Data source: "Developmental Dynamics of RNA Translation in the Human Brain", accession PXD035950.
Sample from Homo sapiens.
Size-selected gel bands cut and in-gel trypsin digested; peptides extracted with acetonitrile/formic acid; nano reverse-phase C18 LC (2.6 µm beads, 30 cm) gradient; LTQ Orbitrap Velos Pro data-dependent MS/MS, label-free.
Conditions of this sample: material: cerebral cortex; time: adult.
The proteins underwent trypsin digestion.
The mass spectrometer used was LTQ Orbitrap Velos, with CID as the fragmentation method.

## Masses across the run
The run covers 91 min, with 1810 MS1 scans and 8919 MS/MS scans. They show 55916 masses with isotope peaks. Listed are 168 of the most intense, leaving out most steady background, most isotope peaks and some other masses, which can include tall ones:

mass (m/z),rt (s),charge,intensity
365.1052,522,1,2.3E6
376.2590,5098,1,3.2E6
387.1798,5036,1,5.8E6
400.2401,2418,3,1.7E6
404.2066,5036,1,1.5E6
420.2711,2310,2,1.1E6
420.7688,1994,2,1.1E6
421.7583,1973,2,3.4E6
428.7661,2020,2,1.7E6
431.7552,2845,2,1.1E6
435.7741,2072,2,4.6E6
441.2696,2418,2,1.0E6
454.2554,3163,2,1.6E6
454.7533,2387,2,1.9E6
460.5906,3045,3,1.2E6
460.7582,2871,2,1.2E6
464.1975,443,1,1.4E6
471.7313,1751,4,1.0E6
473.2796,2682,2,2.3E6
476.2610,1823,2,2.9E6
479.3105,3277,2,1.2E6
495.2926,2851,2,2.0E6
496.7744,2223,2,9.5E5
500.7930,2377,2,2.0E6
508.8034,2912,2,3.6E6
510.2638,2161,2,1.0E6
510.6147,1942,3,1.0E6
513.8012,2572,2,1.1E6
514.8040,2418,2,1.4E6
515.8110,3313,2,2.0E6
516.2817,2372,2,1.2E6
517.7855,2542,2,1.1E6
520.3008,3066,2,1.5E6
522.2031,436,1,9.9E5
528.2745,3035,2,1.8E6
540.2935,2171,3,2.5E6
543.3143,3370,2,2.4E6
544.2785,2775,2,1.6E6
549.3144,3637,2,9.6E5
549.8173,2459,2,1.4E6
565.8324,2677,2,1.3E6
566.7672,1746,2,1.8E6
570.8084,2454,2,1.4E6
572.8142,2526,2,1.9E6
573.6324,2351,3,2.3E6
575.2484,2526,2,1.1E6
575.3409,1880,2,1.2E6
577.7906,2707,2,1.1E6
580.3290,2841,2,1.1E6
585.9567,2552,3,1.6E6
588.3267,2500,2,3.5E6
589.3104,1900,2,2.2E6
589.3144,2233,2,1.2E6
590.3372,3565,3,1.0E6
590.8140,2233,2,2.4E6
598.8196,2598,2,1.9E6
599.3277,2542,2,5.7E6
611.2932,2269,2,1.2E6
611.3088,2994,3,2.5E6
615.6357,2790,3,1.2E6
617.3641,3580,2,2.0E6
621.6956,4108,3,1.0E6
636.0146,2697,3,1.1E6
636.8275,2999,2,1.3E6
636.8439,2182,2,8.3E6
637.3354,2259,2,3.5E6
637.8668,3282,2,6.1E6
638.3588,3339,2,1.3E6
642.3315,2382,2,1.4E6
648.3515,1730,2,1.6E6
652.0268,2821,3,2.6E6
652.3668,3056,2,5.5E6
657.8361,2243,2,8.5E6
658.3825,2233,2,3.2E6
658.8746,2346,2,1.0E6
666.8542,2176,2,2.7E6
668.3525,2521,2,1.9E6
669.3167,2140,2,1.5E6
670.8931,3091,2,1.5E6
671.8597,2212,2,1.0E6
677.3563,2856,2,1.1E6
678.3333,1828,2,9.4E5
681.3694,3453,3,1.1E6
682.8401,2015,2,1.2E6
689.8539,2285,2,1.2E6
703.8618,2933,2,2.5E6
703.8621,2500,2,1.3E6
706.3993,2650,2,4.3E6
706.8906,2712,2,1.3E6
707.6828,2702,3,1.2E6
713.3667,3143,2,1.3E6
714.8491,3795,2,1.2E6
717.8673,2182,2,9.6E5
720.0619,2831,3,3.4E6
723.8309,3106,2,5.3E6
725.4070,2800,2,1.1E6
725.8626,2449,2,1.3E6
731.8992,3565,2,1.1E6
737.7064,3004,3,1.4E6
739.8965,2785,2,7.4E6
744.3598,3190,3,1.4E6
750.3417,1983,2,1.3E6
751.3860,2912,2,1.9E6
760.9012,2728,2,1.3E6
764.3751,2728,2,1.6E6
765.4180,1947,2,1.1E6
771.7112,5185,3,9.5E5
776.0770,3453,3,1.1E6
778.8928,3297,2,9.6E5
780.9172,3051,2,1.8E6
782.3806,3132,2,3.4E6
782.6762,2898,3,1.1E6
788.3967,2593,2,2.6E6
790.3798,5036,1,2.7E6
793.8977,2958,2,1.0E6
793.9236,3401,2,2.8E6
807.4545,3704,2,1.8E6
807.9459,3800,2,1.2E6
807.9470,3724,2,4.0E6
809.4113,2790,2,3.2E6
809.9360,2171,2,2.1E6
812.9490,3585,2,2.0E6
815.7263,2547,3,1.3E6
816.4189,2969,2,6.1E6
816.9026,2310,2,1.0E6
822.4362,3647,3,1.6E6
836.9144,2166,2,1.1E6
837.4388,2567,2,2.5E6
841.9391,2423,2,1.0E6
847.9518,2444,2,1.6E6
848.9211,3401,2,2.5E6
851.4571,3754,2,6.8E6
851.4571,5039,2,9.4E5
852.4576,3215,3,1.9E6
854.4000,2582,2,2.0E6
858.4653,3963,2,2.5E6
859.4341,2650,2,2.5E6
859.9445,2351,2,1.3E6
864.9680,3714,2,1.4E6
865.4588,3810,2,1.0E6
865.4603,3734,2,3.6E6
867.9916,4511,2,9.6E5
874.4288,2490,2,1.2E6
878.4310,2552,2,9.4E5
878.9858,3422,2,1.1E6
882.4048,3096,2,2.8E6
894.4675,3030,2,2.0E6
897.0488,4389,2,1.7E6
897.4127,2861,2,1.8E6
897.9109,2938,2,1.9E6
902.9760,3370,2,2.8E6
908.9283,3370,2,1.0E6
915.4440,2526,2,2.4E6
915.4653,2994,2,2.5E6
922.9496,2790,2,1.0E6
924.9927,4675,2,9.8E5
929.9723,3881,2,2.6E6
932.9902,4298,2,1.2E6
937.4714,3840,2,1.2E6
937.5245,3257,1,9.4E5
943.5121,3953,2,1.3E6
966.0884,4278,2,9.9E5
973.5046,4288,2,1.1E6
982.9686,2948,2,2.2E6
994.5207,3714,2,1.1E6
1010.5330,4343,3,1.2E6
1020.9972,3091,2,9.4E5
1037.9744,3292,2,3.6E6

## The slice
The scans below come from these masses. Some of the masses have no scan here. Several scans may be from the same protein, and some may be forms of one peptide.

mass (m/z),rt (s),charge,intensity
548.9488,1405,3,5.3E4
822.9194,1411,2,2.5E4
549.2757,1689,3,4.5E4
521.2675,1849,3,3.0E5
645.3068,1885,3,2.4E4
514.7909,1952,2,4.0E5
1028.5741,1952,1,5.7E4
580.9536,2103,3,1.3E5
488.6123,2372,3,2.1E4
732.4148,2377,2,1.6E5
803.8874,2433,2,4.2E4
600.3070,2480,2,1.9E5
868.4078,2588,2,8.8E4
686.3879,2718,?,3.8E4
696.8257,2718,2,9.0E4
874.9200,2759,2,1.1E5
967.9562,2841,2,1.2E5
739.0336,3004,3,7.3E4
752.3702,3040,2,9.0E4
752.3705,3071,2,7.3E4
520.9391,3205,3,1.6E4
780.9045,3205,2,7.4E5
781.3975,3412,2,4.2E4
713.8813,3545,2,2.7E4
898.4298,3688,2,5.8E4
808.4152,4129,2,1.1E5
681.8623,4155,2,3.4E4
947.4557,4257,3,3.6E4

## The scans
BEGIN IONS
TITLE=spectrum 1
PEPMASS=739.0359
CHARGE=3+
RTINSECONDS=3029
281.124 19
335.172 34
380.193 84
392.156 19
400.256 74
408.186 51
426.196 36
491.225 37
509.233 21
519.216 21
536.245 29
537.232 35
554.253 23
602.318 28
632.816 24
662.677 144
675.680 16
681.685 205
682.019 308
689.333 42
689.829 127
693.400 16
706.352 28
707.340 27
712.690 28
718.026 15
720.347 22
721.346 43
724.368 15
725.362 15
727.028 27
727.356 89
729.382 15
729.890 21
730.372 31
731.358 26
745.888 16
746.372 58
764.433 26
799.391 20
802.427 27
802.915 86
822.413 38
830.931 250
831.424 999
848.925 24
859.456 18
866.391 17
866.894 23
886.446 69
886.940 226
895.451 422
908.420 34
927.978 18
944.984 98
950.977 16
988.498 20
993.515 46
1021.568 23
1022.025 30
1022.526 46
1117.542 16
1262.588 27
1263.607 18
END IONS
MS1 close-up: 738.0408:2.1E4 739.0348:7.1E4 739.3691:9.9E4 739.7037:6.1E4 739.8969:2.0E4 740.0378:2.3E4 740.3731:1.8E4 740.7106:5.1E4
Potential peptides:
* GDGPVQGIINFEQ[+0.9840]KESN[+0.9840]GPVK	0.98
Peak identities:
* 400.256 = y4
* 408.186 = b5-H2O
* 426.196 = b5
* 536.245 = b6-H2O
* 537.232 = b6-NH3
* 554.253 = b6
* 602.318 = y6
* 632.816 = y11(2+)
* 662.677 = y18(3+)
* 681.685 = y19(3+)
* 682.019 = y19(3+) 13C
* 689.829 = y12(2+)
* 706.352 = b8-H2O
* 707.340 = b8-NH3
* 724.368 = b8
* 731.358 = y7
* 746.372 = y13(2+)
* 802.915 = y14(2+)
* 822.413 = y15-H2O(2+)
* 831.424 = y15(2+)
* 859.456 = y8
* 886.446 = y16-H2O(2+)
* 886.940 = y16-NH3(2+)
* 895.451 = y16(2+)
* 908.420 = b17(2+)
* 944.984 = y17(2+)
* 988.498 = y9
* 993.515 = y18(2+)
* 1022.025 = y19(2+)
* 1022.526 = y19(2+) 13C
* 1117.542 = y10

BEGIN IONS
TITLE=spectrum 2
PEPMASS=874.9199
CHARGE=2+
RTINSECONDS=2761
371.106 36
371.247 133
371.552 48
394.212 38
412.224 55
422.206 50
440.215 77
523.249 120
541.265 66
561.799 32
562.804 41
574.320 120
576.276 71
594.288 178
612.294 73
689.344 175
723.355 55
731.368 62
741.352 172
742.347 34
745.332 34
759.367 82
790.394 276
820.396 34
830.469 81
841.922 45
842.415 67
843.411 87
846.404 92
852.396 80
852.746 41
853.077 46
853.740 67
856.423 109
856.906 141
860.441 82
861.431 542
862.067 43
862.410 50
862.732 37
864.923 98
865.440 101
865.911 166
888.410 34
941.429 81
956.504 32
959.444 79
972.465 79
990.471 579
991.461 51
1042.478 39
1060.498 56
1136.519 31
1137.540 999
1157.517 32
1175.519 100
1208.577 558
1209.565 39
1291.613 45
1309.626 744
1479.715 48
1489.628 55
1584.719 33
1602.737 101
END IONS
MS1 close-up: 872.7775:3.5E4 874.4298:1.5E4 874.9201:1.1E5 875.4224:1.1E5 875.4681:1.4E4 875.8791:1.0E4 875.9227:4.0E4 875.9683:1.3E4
Potential peptides:
* GPDGLTAFEATDNQ[+0.9840]AIK	0.50
* GPDGLTAFEATDN[+0.9840]QAIK	0.45
Too few site-determining ions to place the modification firmly.
Peak identities (top candidate):
* 422.206 = b5-H2O
* 440.215 = b5
* 523.249 = b6-H2O
* 541.265 = b6
* 574.320 = y5
* 594.288 = b7-H2O
* 612.294 = b7
* 689.344 = y6
* 731.368 = y14-H2O(2+)
* 741.352 = b8-H2O
* 759.367 = b8
* 790.394 = y7
* 843.411 = y8-H2O
* 846.404 = y16(2+)
* 861.431 = y8
* 865.911 = prec-H2O(2+)
* 888.410 = b9
* 941.429 = b10-H2O
* 959.444 = b10
* 972.465 = y9-H2O
* 990.471 = y9
* 1042.478 = b11-H2O
* 1060.498 = b11
* 1137.540 = y10
* 1157.517 = b12-H2O
* 1175.519 = b12
* 1208.577 = y11
* 1291.613 = y12-H2O
* 1309.626 = y12
* 1479.715 = y14
* 1489.628 = b15
* 1584.719 = b16-H2O
* 1602.737 = b16

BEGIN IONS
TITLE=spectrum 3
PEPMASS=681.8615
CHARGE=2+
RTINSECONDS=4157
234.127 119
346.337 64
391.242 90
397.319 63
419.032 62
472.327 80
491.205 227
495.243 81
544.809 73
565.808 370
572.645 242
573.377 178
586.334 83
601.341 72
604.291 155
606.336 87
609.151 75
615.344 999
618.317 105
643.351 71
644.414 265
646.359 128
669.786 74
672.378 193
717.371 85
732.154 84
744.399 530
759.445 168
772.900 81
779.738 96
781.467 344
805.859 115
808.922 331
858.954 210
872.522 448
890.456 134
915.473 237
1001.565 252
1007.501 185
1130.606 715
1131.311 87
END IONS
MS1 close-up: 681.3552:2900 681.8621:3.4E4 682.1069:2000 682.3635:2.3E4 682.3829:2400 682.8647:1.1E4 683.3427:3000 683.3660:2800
Potential peptides:
* IIGFGSALLEEVD	0.90
Peak identities:
* 491.205 = y4
* 604.291 = y5
* 646.359 = b7
* 717.371 = y6
* 759.445 = b8
* 872.522 = b9
* 1001.565 = b10
* 1130.606 = b11

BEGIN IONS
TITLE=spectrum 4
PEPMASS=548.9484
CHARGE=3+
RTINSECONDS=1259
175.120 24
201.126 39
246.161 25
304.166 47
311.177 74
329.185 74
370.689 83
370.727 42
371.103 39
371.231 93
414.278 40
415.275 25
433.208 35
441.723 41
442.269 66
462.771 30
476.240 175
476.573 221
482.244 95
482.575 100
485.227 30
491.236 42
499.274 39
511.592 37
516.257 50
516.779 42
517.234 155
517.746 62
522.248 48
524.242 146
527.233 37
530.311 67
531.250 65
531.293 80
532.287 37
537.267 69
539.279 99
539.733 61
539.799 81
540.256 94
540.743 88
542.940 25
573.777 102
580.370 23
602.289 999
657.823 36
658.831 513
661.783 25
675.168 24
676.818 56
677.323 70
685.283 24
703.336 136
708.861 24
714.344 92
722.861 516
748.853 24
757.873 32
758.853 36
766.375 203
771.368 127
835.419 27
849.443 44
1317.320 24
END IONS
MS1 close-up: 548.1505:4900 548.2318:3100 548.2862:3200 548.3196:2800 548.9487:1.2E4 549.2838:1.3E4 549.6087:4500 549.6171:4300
Potential peptides:
* LSQIGVENTEENRR	0.99
Peak identities:
* 175.120 = y1
* 201.126 = b2
* 311.177 = b3-H2O
* 329.185 = b3
* 442.269 = b4
* 482.244 = y12(3+)
* 482.575 = y12(3+) 13C
* 524.242 = y8(2+)
* 542.940 = prec-H2O(3+)
* 573.777 = y9(2+)
* 602.289 = y10(2+)
* 658.831 = y11(2+)
* 703.336 = y5
* 714.344 = y12-NH3(2+)
* 722.861 = y12(2+)
* 757.873 = y13-NH3(2+)
* 766.375 = y13(2+)

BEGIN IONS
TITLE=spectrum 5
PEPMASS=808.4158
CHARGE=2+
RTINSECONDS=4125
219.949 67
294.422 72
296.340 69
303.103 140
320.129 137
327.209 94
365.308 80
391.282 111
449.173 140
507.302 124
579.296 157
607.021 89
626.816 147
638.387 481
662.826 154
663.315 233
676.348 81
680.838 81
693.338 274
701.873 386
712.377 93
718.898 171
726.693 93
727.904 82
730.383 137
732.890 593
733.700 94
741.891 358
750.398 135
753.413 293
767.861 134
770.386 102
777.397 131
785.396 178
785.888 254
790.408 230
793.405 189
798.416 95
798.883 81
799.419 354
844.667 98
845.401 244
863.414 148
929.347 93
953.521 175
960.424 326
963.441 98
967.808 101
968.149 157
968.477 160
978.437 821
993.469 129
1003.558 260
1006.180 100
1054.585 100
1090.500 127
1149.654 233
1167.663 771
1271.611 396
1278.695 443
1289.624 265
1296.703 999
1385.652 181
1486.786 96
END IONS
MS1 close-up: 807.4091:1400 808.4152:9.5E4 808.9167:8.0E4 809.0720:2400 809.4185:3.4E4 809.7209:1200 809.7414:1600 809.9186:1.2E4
Potential peptides:
* IVNPTLDSLTLEWD	0.99
Peak identities:
* 320.129 = y2
* 327.209 = b3
* 449.173 = y3
* 638.387 = b6
* 753.413 = b7
* 799.419 = prec-H2O(2+)
* 845.401 = y7-H2O
* 863.414 = y7
* 953.521 = b9
* 960.424 = y8-H2O
* 978.437 = y8
* 1054.585 = b10
* 1149.654 = b11-H2O
* 1167.663 = b11
* 1271.611 = y11-H2O
* 1278.695 = b12-H2O
* 1289.624 = y11
* 1296.703 = b12
* 1385.652 = y12-H2O

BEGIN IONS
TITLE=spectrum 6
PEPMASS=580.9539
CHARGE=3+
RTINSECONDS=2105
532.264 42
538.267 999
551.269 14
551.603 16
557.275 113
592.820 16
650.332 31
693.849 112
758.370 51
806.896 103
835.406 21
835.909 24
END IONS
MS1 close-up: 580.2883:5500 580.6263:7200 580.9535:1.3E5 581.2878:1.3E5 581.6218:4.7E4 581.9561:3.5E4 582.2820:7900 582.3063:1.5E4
Potential peptides:
* AGPESDAQYQ[+0.9840]FTGIKK	0.40
* AGPESDAQ[+0.9840]YQFTGIKK	0.40
Too few site-determining ions to place the modification firmly.
Peak identities (top candidate):
* 538.267 = y14(3+)
* 557.275 = y15(3+)
* 592.820 = y10(2+)
* 650.332 = y11(2+)
* 693.849 = y12(2+)
* 758.370 = y13(2+)
* 806.896 = y14(2+)
* 835.406 = y15(2+)
* 835.909 = y15(2+) 13C

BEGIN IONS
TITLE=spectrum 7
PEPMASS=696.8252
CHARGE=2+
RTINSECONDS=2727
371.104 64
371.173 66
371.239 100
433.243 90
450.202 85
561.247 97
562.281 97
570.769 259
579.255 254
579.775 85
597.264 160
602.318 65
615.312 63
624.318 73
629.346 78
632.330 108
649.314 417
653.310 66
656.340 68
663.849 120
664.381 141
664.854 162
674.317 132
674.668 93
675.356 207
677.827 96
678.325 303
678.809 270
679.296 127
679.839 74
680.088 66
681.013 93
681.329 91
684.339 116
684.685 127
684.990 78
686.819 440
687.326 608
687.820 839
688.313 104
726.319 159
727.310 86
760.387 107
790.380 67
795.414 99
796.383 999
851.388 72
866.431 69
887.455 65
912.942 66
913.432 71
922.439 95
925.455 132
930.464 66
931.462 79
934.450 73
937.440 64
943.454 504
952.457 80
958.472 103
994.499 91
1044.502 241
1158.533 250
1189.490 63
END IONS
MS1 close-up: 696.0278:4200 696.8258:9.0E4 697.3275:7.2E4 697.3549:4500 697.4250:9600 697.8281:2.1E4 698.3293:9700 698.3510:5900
Potential peptides:
* SFNTFFSETGAGK	0.99
Peak identities:
* 433.243 = y5
* 450.202 = b4
* 562.281 = y6
* 570.769 = y11-H2O(2+)
* 579.255 = b5-H2O
* 579.775 = y11(2+)
* 597.264 = b5
* 649.314 = y7
* 653.310 = y12(2+)
* 687.820 = prec-H2O(2+)
* 688.313 = prec-NH3(2+)
* 726.319 = b6-H2O
* 727.310 = b6-NH3
* 796.383 = y8
* 943.454 = y9
* 1044.502 = y10
* 1158.533 = y11

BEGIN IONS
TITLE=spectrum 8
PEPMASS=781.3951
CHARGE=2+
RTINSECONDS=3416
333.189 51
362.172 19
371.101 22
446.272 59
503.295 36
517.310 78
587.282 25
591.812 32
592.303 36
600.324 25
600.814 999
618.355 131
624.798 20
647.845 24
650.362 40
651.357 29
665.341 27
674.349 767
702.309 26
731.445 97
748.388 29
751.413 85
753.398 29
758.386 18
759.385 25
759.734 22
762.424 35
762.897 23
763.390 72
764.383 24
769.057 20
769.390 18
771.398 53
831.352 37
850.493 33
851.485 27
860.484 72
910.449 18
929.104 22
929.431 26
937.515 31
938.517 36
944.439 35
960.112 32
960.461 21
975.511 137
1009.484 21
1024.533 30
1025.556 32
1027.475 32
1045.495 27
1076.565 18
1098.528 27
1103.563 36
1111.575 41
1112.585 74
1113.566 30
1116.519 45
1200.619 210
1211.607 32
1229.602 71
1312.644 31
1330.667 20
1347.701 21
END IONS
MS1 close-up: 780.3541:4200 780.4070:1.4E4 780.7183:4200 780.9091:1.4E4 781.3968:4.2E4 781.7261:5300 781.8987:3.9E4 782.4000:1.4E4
Potential peptides:
* VDFPQDQ[+0.9840]LTALTGR	0.99
Peak identities:
* 333.189 = y3
* 362.172 = b3
* 446.272 = y4
* 517.310 = y5
* 587.282 = b5
* 591.812 = y11-H2O(2+)
* 592.303 = y11-NH3(2+)
* 600.814 = y11(2+)
* 618.355 = y6
* 665.341 = y12-H2O(2+)
* 674.349 = y12(2+)
* 702.309 = b6
* 731.445 = y7
* 831.352 = b7
* 860.484 = y8
* 944.439 = b8
* 975.511 = y9
* 1027.475 = b9-H2O
* 1045.495 = b9
* 1098.528 = b10-H2O
* 1103.563 = y10
* 1116.519 = b10
* 1200.619 = y11
* 1211.607 = b11-H2O
* 1229.602 = b11
* 1312.644 = b12-H2O
* 1330.667 = b12
* 1347.701 = y12

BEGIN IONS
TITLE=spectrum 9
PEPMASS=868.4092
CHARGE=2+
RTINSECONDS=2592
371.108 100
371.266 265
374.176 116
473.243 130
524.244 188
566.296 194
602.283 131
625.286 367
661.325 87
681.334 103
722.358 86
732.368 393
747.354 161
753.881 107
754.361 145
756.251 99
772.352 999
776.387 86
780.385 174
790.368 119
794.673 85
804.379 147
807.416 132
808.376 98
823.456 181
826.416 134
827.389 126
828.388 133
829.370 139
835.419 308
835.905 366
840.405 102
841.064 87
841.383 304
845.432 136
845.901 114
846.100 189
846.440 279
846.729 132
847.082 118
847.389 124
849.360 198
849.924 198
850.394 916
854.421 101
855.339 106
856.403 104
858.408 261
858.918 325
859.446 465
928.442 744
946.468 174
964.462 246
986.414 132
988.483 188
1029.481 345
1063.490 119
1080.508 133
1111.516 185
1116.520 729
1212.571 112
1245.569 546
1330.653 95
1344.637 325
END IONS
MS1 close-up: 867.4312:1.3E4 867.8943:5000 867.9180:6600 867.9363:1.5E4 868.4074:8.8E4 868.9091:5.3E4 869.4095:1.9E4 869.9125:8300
Potential peptides:
* EYVVESTGVFTTM[+15.9949]EK	0.99
Peak identities:
* 374.176 = b3-H2O
* 473.243 = b4-H2O
* 524.244 = y4
* 602.283 = b5-H2O
* 625.286 = y5
* 722.358 = y13(2+)
* 772.352 = y6
* 790.368 = b7-H2O
* 808.376 = b7
* 847.389 = b8-H2O
* 928.442 = y8
* 946.468 = b9-H2O
* 964.462 = b9
* 1029.481 = y9
* 1111.516 = b10
* 1116.520 = y10
* 1212.571 = b11
* 1245.569 = y11
* 1344.637 = y12

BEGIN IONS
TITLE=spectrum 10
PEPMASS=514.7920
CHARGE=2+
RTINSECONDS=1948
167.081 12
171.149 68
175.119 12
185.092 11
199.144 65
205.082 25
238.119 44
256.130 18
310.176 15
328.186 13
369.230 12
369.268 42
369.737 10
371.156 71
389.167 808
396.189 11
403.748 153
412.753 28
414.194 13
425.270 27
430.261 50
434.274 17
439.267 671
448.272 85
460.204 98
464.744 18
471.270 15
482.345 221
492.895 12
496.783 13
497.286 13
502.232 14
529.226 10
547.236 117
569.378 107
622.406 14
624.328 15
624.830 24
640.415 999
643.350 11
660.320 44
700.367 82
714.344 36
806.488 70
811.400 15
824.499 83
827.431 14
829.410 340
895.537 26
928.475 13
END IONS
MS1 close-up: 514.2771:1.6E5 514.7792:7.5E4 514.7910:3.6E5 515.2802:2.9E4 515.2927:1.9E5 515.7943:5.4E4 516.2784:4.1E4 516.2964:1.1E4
Potential peptides:
* RVIISAPSAD	0.99
Peak identities:
* 167.081 = internal PS-H2O
* 185.092 = internal PS
* 205.082 = y2
* 238.119 = internal SAP-H2O
* 256.130 = internal SAP
* 371.156 = y4-H2O
* 389.167 = y4
* 403.748 = b8-H2O(2+)
* 412.753 = b8(2+)
* 439.267 = b9-H2O(2+)
* 448.272 = b9(2+)
* 460.204 = y5
* 482.345 = b4
* 529.226 = y6-H2O
* 547.236 = y6
* 569.378 = b5
* 622.406 = b6-H2O
* 640.415 = b6
* 660.320 = y7
* 806.488 = b8-H2O
* 824.499 = b8
* 895.537 = b9

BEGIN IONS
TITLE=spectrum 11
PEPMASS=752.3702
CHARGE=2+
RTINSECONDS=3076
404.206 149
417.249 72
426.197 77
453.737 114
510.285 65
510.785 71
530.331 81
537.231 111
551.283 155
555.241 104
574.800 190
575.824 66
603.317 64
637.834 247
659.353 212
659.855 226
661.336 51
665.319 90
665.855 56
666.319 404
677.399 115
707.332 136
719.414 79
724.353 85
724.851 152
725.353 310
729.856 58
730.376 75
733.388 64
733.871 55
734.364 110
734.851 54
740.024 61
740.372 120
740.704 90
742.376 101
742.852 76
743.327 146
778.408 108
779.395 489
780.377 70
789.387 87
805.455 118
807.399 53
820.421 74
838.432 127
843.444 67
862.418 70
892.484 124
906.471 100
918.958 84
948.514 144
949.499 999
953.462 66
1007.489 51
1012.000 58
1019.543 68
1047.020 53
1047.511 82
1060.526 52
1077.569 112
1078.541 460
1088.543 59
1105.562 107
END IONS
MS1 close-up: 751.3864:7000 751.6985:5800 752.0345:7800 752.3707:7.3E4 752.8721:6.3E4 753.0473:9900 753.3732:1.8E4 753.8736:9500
Potential peptides:
* GDGPVQ[+0.9840]GIIN[+0.9840]FEQK	0.98
Peak identities:
* 426.197 = b5
* 537.231 = b6-H2O
* 551.283 = y4
* 555.241 = b6
* 637.834 = y11(2+)
* 666.319 = y5
* 707.332 = b8-H2O
* 725.353 = b8
* 779.395 = y6
* 820.421 = b9-H2O
* 838.432 = b9
* 892.484 = y7
* 949.499 = y8
* 953.462 = b10
* 1060.526 = y9-H2O
* 1078.541 = y9

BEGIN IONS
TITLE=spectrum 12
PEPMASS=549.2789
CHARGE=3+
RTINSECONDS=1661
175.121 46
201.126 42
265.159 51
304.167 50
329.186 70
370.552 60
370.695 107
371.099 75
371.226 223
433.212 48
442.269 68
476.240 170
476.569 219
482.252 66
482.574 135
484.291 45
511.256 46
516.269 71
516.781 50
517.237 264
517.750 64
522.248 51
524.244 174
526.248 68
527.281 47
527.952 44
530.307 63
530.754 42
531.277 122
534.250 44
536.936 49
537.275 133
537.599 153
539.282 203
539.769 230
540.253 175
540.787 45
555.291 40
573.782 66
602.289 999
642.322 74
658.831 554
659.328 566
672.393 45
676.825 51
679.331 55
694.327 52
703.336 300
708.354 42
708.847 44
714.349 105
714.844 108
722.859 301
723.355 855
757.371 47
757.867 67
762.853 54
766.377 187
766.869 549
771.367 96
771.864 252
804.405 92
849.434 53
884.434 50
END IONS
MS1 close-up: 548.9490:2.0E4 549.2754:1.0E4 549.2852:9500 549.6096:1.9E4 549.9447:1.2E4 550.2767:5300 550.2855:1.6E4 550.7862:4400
Compared with scan 4, this peptide measures about 0.99 Da heavier. The peaks in common include scan 4's b2, y1, y5, y8(2+), y9(2+), y10(2+) and y11(2+). Moved by the same mass, divided by the ion's charge: scan 4's y12(2+) to 723.355, y12(3+) to 482.574, y13(2+) to 766.869.
Potential peptides:
* LSQ[+0.9840]IGVENTEENRR	0.50
* LSQIGVENTEENRR with an M+1 precursor	0.45
The extra dalton could be deamidation or an isotope peak.
Peak identities (top candidate):
* 175.121 = y1
* 201.126 = b2
* 482.252 = b5-H2O
* 482.574 = y12(3+)
* 524.244 = y8(2+)
* 573.782 = y9(2+)
* 602.289 = y10(2+)
* 658.831 = y11(2+)
* 659.328 = y11(2+) 13C
* 703.336 = y5
* 714.349 = y12-H2O(2+)
* 714.844 = y12-NH3(2+)
* 723.355 = y12(2+)
* 757.867 = y13-H2O(2+)
* 766.869 = y13(2+)
* 804.405 = y6

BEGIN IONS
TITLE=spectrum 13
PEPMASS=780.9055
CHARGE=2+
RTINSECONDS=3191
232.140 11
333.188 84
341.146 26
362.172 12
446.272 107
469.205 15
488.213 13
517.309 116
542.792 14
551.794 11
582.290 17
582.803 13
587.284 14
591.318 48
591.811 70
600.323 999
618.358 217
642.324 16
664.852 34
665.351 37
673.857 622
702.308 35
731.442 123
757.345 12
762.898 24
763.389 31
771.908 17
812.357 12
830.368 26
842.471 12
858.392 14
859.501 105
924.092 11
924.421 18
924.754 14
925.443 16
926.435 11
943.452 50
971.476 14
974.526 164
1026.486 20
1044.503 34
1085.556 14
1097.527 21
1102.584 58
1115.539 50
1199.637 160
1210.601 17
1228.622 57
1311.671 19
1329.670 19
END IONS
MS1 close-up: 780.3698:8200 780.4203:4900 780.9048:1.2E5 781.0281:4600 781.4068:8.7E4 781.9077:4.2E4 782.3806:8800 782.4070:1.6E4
Relative to scan 8, this peptide measures about 0.98 Da lighter. Recurring here: scan 8's b3, b5, b6, y3, y4, y5, y6 and y7. Moved by the same mass: scan 8's b7 to 830.368, b8 to 943.452, b9 to 1044.503, b10 to 1115.539, b11 to 1228.622.
Potential peptides:
* VDFPQDQLTALTGR	0.99
Peak identities:
* 232.140 = y2
* 333.188 = y3
* 341.146 = internal PQD
* 362.172 = b3
* 446.272 = y4
* 469.205 = internal PQDQ
* 488.213 = internal DFPQ
* 517.309 = y5
* 542.792 = y10-H2O(2+)
* 551.794 = y10(2+)
* 582.290 = internal PQDQL
* 587.284 = b5
* 591.318 = y11-H2O(2+)
* 591.811 = y11-NH3(2+)
* 600.323 = y11(2+)
* 618.358 = y6
* 664.852 = y12-H2O(2+)
* 665.351 = y12-H2O(2+) 13C
* 673.857 = y12(2+)
* 702.308 = b6
* 731.442 = y7
* 812.357 = b7-H2O
* 830.368 = b7
* 842.471 = y8-NH3
* 859.501 = y8
* 925.443 = b8-H2O
* 943.452 = b8
* 974.526 = y9
* 1026.486 = b9-H2O
* 1044.503 = b9
* 1085.556 = y10-NH3
* 1097.527 = b10-H2O
* 1102.584 = y10
* 1115.539 = b10
* 1199.637 = y11
* 1210.601 = b11-H2O
* 1228.622 = b11
* 1329.670 = b12

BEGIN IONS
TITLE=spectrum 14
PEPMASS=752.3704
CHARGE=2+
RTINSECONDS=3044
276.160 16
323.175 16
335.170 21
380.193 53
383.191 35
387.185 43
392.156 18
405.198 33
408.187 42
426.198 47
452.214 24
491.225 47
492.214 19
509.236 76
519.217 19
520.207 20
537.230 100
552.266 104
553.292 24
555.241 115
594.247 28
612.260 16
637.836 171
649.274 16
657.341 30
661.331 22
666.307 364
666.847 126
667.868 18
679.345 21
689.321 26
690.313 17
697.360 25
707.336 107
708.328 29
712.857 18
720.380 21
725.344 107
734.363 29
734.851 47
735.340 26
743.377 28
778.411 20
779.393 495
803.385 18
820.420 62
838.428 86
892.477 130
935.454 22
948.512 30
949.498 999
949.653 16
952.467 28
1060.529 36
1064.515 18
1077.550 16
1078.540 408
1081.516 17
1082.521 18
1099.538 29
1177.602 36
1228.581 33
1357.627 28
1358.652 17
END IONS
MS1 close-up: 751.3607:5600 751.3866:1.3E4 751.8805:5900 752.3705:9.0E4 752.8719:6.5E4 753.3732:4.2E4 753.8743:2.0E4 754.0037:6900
The same precursor as scan 11. A modification may sit on another residue here, which would move the fragments between the two sites. The peaks in common include that scan's b8, b9, y5, y6, y7, y8, y9 and y11(2+).
Potential peptides:
* GDGPVQ[+0.9840]GIINFEQ[+0.9840]K	0.99
Peak identities:
* 383.191 = internal GPVQ[+0.9840]
* 387.185 = y3-H2O
* 405.198 = y3
* 408.187 = b5-H2O
* 426.198 = b5
* 520.207 = internal NFEQ[+0.9840]
* 537.230 = b6-H2O
* 552.266 = y4
* 555.241 = b6
* 594.247 = b7-H2O
* 612.260 = b7
* 637.836 = y11(2+)
* 649.274 = y5-NH3
* 657.341 = y12-H2O(2+)
* 666.307 = y5
* 707.336 = b8-H2O
* 725.344 = b8
* 779.393 = y6
* 820.420 = b9-H2O
* 838.428 = b9
* 892.477 = y7
* 935.454 = b10-NH3
* 949.498 = y8
* 952.467 = b10
* 1060.529 = y9-H2O
* 1078.540 = y9
* 1082.521 = b11-NH3
* 1099.538 = b11
* 1177.602 = y10
* 1228.581 = b12
* 1357.627 = b13

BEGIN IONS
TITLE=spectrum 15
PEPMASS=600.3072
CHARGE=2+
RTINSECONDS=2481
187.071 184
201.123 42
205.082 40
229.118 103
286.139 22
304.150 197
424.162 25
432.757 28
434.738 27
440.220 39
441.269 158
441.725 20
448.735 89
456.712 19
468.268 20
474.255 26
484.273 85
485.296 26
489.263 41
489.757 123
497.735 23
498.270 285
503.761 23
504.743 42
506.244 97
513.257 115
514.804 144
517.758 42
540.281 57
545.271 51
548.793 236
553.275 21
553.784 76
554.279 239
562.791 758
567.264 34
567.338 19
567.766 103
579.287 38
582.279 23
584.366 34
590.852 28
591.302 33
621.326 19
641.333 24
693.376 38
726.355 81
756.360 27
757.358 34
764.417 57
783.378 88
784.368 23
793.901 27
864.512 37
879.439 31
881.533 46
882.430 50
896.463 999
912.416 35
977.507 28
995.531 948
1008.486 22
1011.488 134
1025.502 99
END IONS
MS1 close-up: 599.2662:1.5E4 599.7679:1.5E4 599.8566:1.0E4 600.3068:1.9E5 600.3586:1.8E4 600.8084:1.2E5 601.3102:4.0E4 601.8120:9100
Potential peptides:
* VIHDNFGIVEG	0.99
Peak identities:
* 187.071 = y2-H2O
* 201.123 = internal VE-CO
* 205.082 = y2
* 229.118 = internal VE
* 286.139 = y3-H2O
* 304.150 = y3
* 440.220 = b8-NH3(2+)
* 448.735 = b8(2+)
* 474.255 = y5
* 489.263 = b9-H2O(2+)
* 489.757 = b9-NH3(2+)
* 498.270 = b9(2+)
* 553.784 = b10-H2O(2+)
* 554.279 = b10-NH3(2+)
* 562.791 = b10(2+)
* 579.287 = b5
* 591.302 = prec-H2O(2+)
* 621.326 = y6
* 726.355 = b6
* 783.378 = b7
* 879.439 = b8-NH3
* 896.463 = b8
* 995.531 = b9

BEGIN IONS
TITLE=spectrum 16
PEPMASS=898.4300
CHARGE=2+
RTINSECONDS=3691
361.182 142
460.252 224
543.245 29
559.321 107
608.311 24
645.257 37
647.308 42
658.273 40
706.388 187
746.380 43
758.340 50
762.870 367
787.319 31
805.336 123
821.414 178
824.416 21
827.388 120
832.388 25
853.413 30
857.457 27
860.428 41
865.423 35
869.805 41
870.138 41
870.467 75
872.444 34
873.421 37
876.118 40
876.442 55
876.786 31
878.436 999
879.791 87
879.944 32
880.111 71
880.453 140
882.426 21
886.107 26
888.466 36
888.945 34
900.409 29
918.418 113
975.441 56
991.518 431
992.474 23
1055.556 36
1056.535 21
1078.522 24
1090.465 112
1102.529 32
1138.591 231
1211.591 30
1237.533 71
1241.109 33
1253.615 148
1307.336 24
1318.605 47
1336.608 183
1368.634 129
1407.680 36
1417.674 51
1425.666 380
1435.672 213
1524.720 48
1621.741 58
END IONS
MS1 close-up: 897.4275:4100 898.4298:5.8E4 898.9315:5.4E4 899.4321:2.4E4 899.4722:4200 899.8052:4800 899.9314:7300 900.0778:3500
Potential peptides:
* AAEVGDDFLGDFVVGER	0.99
Peak identities:
* 361.182 = y3
* 460.252 = y4
* 543.245 = b6
* 559.321 = y5
* 658.273 = b7
* 706.388 = y6
* 762.870 = y14(2+)
* 787.319 = b8-H2O
* 805.336 = b8
* 821.414 = y7
* 827.388 = y15(2+)
* 860.428 = y8-H2O
* 878.436 = y8
* 900.409 = b9-H2O
* 918.418 = b9
* 975.441 = b10
* 991.518 = y9
* 1090.465 = b11
* 1138.591 = y10
* 1237.533 = b12
* 1253.615 = y11
* 1318.605 = b13-H2O
* 1336.608 = b13
* 1368.634 = y12
* 1407.680 = a14
* 1417.674 = b14-H2O
* 1425.666 = y13
* 1435.672 = b14
* 1524.720 = y14
* 1621.741 = b16

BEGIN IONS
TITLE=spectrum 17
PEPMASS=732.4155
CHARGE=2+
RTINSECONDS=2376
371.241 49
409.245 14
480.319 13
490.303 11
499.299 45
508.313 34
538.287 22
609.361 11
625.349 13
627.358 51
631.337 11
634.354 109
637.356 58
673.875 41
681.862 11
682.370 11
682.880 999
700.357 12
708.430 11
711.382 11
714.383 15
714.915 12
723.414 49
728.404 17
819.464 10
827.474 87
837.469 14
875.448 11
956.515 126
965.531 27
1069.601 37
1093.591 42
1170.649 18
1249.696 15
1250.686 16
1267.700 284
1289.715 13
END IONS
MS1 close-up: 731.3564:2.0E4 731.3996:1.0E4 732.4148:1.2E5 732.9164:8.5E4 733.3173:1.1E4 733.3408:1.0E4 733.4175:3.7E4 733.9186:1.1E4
Potential peptides:
* VPPTLEVTQQPVR	0.99
Peak identities:
* 371.241 = y3
* 409.245 = internal PPTL
* 480.319 = a5
* 490.303 = b5-H2O
* 499.299 = y4
* 508.313 = b5
* 538.287 = internal PPTLE
* 609.361 = a6
* 625.349 = y11-H2O(2+)
* 627.358 = y5
* 634.354 = y11(2+)
* 637.356 = b6
* 673.875 = y12-H2O(2+)
* 682.880 = y12(2+)
* 711.382 = y6-NH3
* 723.414 = prec-H2O(2+)
* 728.404 = y6
* 819.464 = b8-H2O
* 827.474 = y7
* 837.469 = b8
* 956.515 = y8
* 965.531 = b9
* 1069.601 = y9
* 1093.591 = b10
* 1170.649 = y10
* 1249.696 = y11-H2O
* 1250.686 = y11-NH3
* 1267.700 = y11
* 1289.715 = b12

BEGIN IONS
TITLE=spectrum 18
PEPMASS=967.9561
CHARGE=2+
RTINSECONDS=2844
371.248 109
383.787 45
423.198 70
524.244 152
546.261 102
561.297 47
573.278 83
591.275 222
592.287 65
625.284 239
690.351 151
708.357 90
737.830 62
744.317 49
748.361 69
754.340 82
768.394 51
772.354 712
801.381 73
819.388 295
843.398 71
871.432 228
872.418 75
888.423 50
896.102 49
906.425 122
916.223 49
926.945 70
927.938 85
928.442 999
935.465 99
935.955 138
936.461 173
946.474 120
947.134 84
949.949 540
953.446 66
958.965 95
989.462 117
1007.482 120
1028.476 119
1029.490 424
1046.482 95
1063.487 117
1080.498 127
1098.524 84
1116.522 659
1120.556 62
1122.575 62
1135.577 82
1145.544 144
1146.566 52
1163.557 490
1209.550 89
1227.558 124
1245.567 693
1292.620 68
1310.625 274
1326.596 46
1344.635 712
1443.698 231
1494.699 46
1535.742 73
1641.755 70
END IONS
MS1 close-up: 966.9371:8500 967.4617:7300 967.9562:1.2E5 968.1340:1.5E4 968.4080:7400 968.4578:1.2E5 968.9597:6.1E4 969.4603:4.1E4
Against scan 9, this peptide measures about 199.09 Da heavier. Recurring here: that scan's y4, y5, y6, y8, y9, y10, y11 and y12. Moved by the same mass: scan 9's b7 to 1007.482 (b10 here), b9 to 1163.557 (b12 here), b10 to 1310.625 (b13 here).
Potential peptides:
* AGAEYVVESTGVFTTM[+15.9949]EK	0.99
Peak identities:
* 423.198 = y3
* 524.244 = y4
* 591.275 = b6
* 625.284 = y5
* 690.351 = b7
* 708.357 = y6-CH4SO
* 754.340 = y6-H2O
* 772.354 = y6
* 801.381 = b8-H2O
* 819.388 = b8
* 871.432 = y7
* 888.423 = b9-H2O
* 906.425 = b9
* 928.442 = y8
* 935.955 = prec-CH4SO(2+)
* 936.461 = prec-CH4SO(2+) 13C
* 958.965 = prec-H2O(2+)
* 989.462 = b10-H2O
* 1007.482 = b10
* 1029.490 = y9
* 1046.482 = b11-H2O
* 1098.524 = y10-H2O
* 1116.522 = y10
* 1145.544 = b12-H2O
* 1163.557 = b12
* 1227.558 = y11-H2O
* 1245.567 = y11
* 1292.620 = b13-H2O
* 1310.625 = b13
* 1344.635 = y12
* 1443.698 = y13
* 1494.699 = b15-H2O
* 1641.755 = b16-H2O

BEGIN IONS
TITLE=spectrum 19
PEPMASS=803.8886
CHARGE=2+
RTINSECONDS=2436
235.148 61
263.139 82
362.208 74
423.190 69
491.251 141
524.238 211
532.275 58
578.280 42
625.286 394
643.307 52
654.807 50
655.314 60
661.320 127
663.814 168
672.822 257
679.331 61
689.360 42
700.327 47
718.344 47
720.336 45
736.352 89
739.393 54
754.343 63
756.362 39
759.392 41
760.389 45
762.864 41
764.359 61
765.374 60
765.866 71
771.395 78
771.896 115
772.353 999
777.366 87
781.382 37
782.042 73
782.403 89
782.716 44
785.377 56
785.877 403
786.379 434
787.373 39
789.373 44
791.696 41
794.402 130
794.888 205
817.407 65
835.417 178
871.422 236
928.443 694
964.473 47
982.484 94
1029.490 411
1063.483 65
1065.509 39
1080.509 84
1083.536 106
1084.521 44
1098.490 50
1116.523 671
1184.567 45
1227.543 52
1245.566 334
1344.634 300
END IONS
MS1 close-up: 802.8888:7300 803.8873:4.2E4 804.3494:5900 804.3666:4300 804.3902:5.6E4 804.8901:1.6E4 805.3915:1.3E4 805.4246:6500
Against scan 9, the neutral mass is about 129.04 Da lighter. Shared peaks include scan 9's y4, y5, y6, y8, y9, y10, y11 and y12. Shifted by that mass: that scan's b7 to 679.331 (b6 here), b9 to 835.417 (b8 here), b10 to 982.484 (b9 here), b11 to 1083.536 (b10 here).
Potential peptides:
* YVVESTGVFTTM[+15.9949]EK	0.99
Peak identities:
* 263.139 = b2
* 362.208 = b3
* 423.190 = y3
* 491.251 = b4
* 524.238 = y4
* 578.280 = b5
* 625.286 = y5
* 661.320 = b6-H2O
* 663.814 = y12-H2O(2+)
* 672.822 = y12(2+)
* 679.331 = b6
* 718.344 = b7-H2O
* 736.352 = b7
* 754.343 = y6-H2O
* 772.353 = y6
* 794.888 = prec-H2O(2+)
* 817.407 = b8-H2O
* 835.417 = b8
* 871.422 = y7
* 928.443 = y8
* 964.473 = b9-H2O
* 982.484 = b9
* 1029.490 = y9
* 1083.536 = b10
* 1116.523 = y10
* 1245.566 = y11
* 1344.634 = y12

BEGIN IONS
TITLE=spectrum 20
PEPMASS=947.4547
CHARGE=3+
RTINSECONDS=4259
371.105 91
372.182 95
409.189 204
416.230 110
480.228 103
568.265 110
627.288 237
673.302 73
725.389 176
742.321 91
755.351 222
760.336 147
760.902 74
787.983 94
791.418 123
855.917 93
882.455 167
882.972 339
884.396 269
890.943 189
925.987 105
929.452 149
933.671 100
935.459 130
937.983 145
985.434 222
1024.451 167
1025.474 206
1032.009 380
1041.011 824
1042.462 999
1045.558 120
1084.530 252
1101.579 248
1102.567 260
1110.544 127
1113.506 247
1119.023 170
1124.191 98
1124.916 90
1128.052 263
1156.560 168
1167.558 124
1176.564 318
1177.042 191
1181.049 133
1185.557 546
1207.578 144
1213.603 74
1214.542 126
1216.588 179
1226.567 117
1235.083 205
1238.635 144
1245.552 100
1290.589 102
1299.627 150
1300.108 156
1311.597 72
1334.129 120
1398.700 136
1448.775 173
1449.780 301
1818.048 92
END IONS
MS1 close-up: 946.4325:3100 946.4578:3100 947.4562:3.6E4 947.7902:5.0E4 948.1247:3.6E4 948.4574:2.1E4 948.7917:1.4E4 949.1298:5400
Potential peptides:
* EIEVDSSPSVLEILDTAGTEQFASM[+15.9949]R	0.99
Peak identities:
* 372.182 = b3
* 409.189 = y3
* 480.228 = y4
* 568.265 = b5-H2O
* 627.288 = y5
* 673.302 = b6
* 742.321 = b7-H2O
* 755.351 = y6
* 760.336 = b7
* 884.396 = y7
* 985.434 = y8
* 1024.451 = y9-H2O
* 1025.474 = b10-H2O
* 1032.009 = y19-H2O(2+)
* 1041.011 = y19(2+)
* 1042.462 = y9
* 1084.530 = y20(2+)
* 1113.506 = y10
* 1119.023 = y21-H2O(2+)
* 1128.052 = y21(2+)
* 1156.560 = b11
* 1176.564 = y22-H2O(2+)
* 1177.042 = y22-NH3(2+)
* 1185.557 = y22(2+)
* 1214.542 = y11
* 1226.567 = y23-NH3(2+)
* 1235.083 = y23(2+)
* 1290.589 = y24-H2O(2+)
* 1299.627 = y24(2+)
* 1398.700 = b13

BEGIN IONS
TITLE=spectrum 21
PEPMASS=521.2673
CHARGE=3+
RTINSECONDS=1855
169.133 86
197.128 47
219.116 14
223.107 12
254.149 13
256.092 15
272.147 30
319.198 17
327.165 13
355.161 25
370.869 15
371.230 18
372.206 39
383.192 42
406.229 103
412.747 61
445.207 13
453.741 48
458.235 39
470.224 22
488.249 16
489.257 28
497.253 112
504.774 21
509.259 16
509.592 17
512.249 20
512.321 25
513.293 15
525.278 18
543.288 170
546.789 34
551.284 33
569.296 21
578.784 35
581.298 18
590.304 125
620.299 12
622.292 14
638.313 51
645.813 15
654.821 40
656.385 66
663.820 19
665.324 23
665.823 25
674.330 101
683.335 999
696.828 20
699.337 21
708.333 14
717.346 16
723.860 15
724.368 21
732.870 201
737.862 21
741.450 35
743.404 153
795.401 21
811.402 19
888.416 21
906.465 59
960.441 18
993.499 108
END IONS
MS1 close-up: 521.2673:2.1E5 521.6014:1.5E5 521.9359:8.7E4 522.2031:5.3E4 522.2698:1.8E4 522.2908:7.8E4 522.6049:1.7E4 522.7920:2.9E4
Potential peptides:
* PVGESVSYSIHSTAK	0.99
Peak identities:
* 169.133 = a2
* 197.128 = b2
* 254.149 = b3
* 272.147 = y5(2+)
* 319.198 = y3
* 372.206 = y7(2+)
* 383.192 = b4
* 406.229 = y4
* 453.741 = y8(2+)
* 470.224 = b5
* 488.249 = y9-H2O(2+)
* 497.253 = y9(2+)
* 525.278 = y5-H2O
* 543.288 = y5
* 546.789 = y10(2+)
* 551.284 = b6-H2O
* 569.296 = b6
* 578.784 = b11(2+)
* 581.298 = y11-H2O(2+)
* 590.304 = y11(2+)
* 638.313 = b7-H2O
* 645.813 = y12-H2O(2+)
* 654.821 = y12(2+)
* 663.820 = b13-H2O(2+)
* 674.330 = y13-H2O(2+)
* 683.335 = y13(2+)
* 699.337 = b14-H2O(2+)
* 723.860 = y14-H2O(2+)
* 724.368 = y14-H2O(2+) 13C
* 732.870 = y14(2+)
* 743.404 = y7
* 888.416 = b9-H2O
* 906.465 = y8
* 993.499 = y9

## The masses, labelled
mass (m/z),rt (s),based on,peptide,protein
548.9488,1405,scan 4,LSQIGVENTEENRR,ALDOC
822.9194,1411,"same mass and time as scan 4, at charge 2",LSQIGVENTEENRR,ALDOC
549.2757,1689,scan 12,LSQ[+0.9840]IGVENTEENRR (uncertain),ALDOC
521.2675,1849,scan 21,PVGESVSYSIHSTAK,SIRPA
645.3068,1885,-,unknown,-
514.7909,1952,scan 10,RVIISAPSAD,GAPDH
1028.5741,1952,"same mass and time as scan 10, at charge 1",RVIISAPSAD,GAPDH
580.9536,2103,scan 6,AGPESDAQYQ[+0.9840]FTGIKK (site uncertain),ATP5MK
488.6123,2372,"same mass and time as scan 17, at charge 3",VPPTLEVTQQPVR,SIRPA (or a close relative)
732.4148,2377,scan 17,VPPTLEVTQQPVR,SIRPA (or a close relative)
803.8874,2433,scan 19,YVVESTGVFTTM[+15.9949]EK,GAPDH
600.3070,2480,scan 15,VIHDNFGIVEG,GAPDH
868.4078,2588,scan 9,EYVVESTGVFTTM[+15.9949]EK,GAPDH
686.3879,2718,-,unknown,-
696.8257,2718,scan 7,SFNTFFSETGAGK,TUBA1A (or a close relative)
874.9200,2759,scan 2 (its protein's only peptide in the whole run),GPDGLTAFEATDNQ[+0.9840]AIK (site uncertain),MTPN (rests on one peptide)
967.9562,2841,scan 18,AGAEYVVESTGVFTTM[+15.9949]EK,GAPDH
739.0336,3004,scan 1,GDGPVQGIINFEQ[+0.9840]KESN[+0.9840]GPVK,SOD1
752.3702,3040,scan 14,GDGPVQ[+0.9840]GIINFEQ[+0.9840]K,SOD1
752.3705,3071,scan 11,GDGPVQ[+0.9840]GIIN[+0.9840]FEQK,SOD1
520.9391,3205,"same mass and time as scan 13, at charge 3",VDFPQDQLTALTGR,MDH2
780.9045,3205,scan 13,VDFPQDQLTALTGR,MDH2
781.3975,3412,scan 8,VDFPQDQ[+0.9840]LTALTGR,MDH2
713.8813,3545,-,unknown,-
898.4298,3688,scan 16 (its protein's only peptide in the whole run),AAEVGDDFLGDFVVGER,CLIP2 (rests on one peptide)
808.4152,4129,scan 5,IVNPTLDSLTLEWD,NRCAM
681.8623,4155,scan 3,IIGFGSALLEEVD,AP2A2
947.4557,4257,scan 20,EIEVDSSPSVLEILDTAGTEQFASM[+15.9949]R,RAP2A (or a close relative)

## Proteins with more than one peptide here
- Scans 1, 11 and 14: 2 peptides of Superoxide dismutase [Cu-Zn] (SOD1, P00441). These scans cover residues 11-31 of its 154 residues.
- Scans 9, 10, 15, 18 and 19: 5 peptides of Glyceraldehyde-3-phosphate dehydrogenase (GAPDH, P04406). These scans cover residues 90-107, 118-127 and 163-173 of its 335 residues.
- Scans 17 and 21: 2 peptides of Tyrosine-protein phosphatase non-receptor type substrate 1 (SIRPA, P78324). These scans cover residues 200-214 and 252-264 of its 504 residues. 1 of the peptides could also come from a close relative.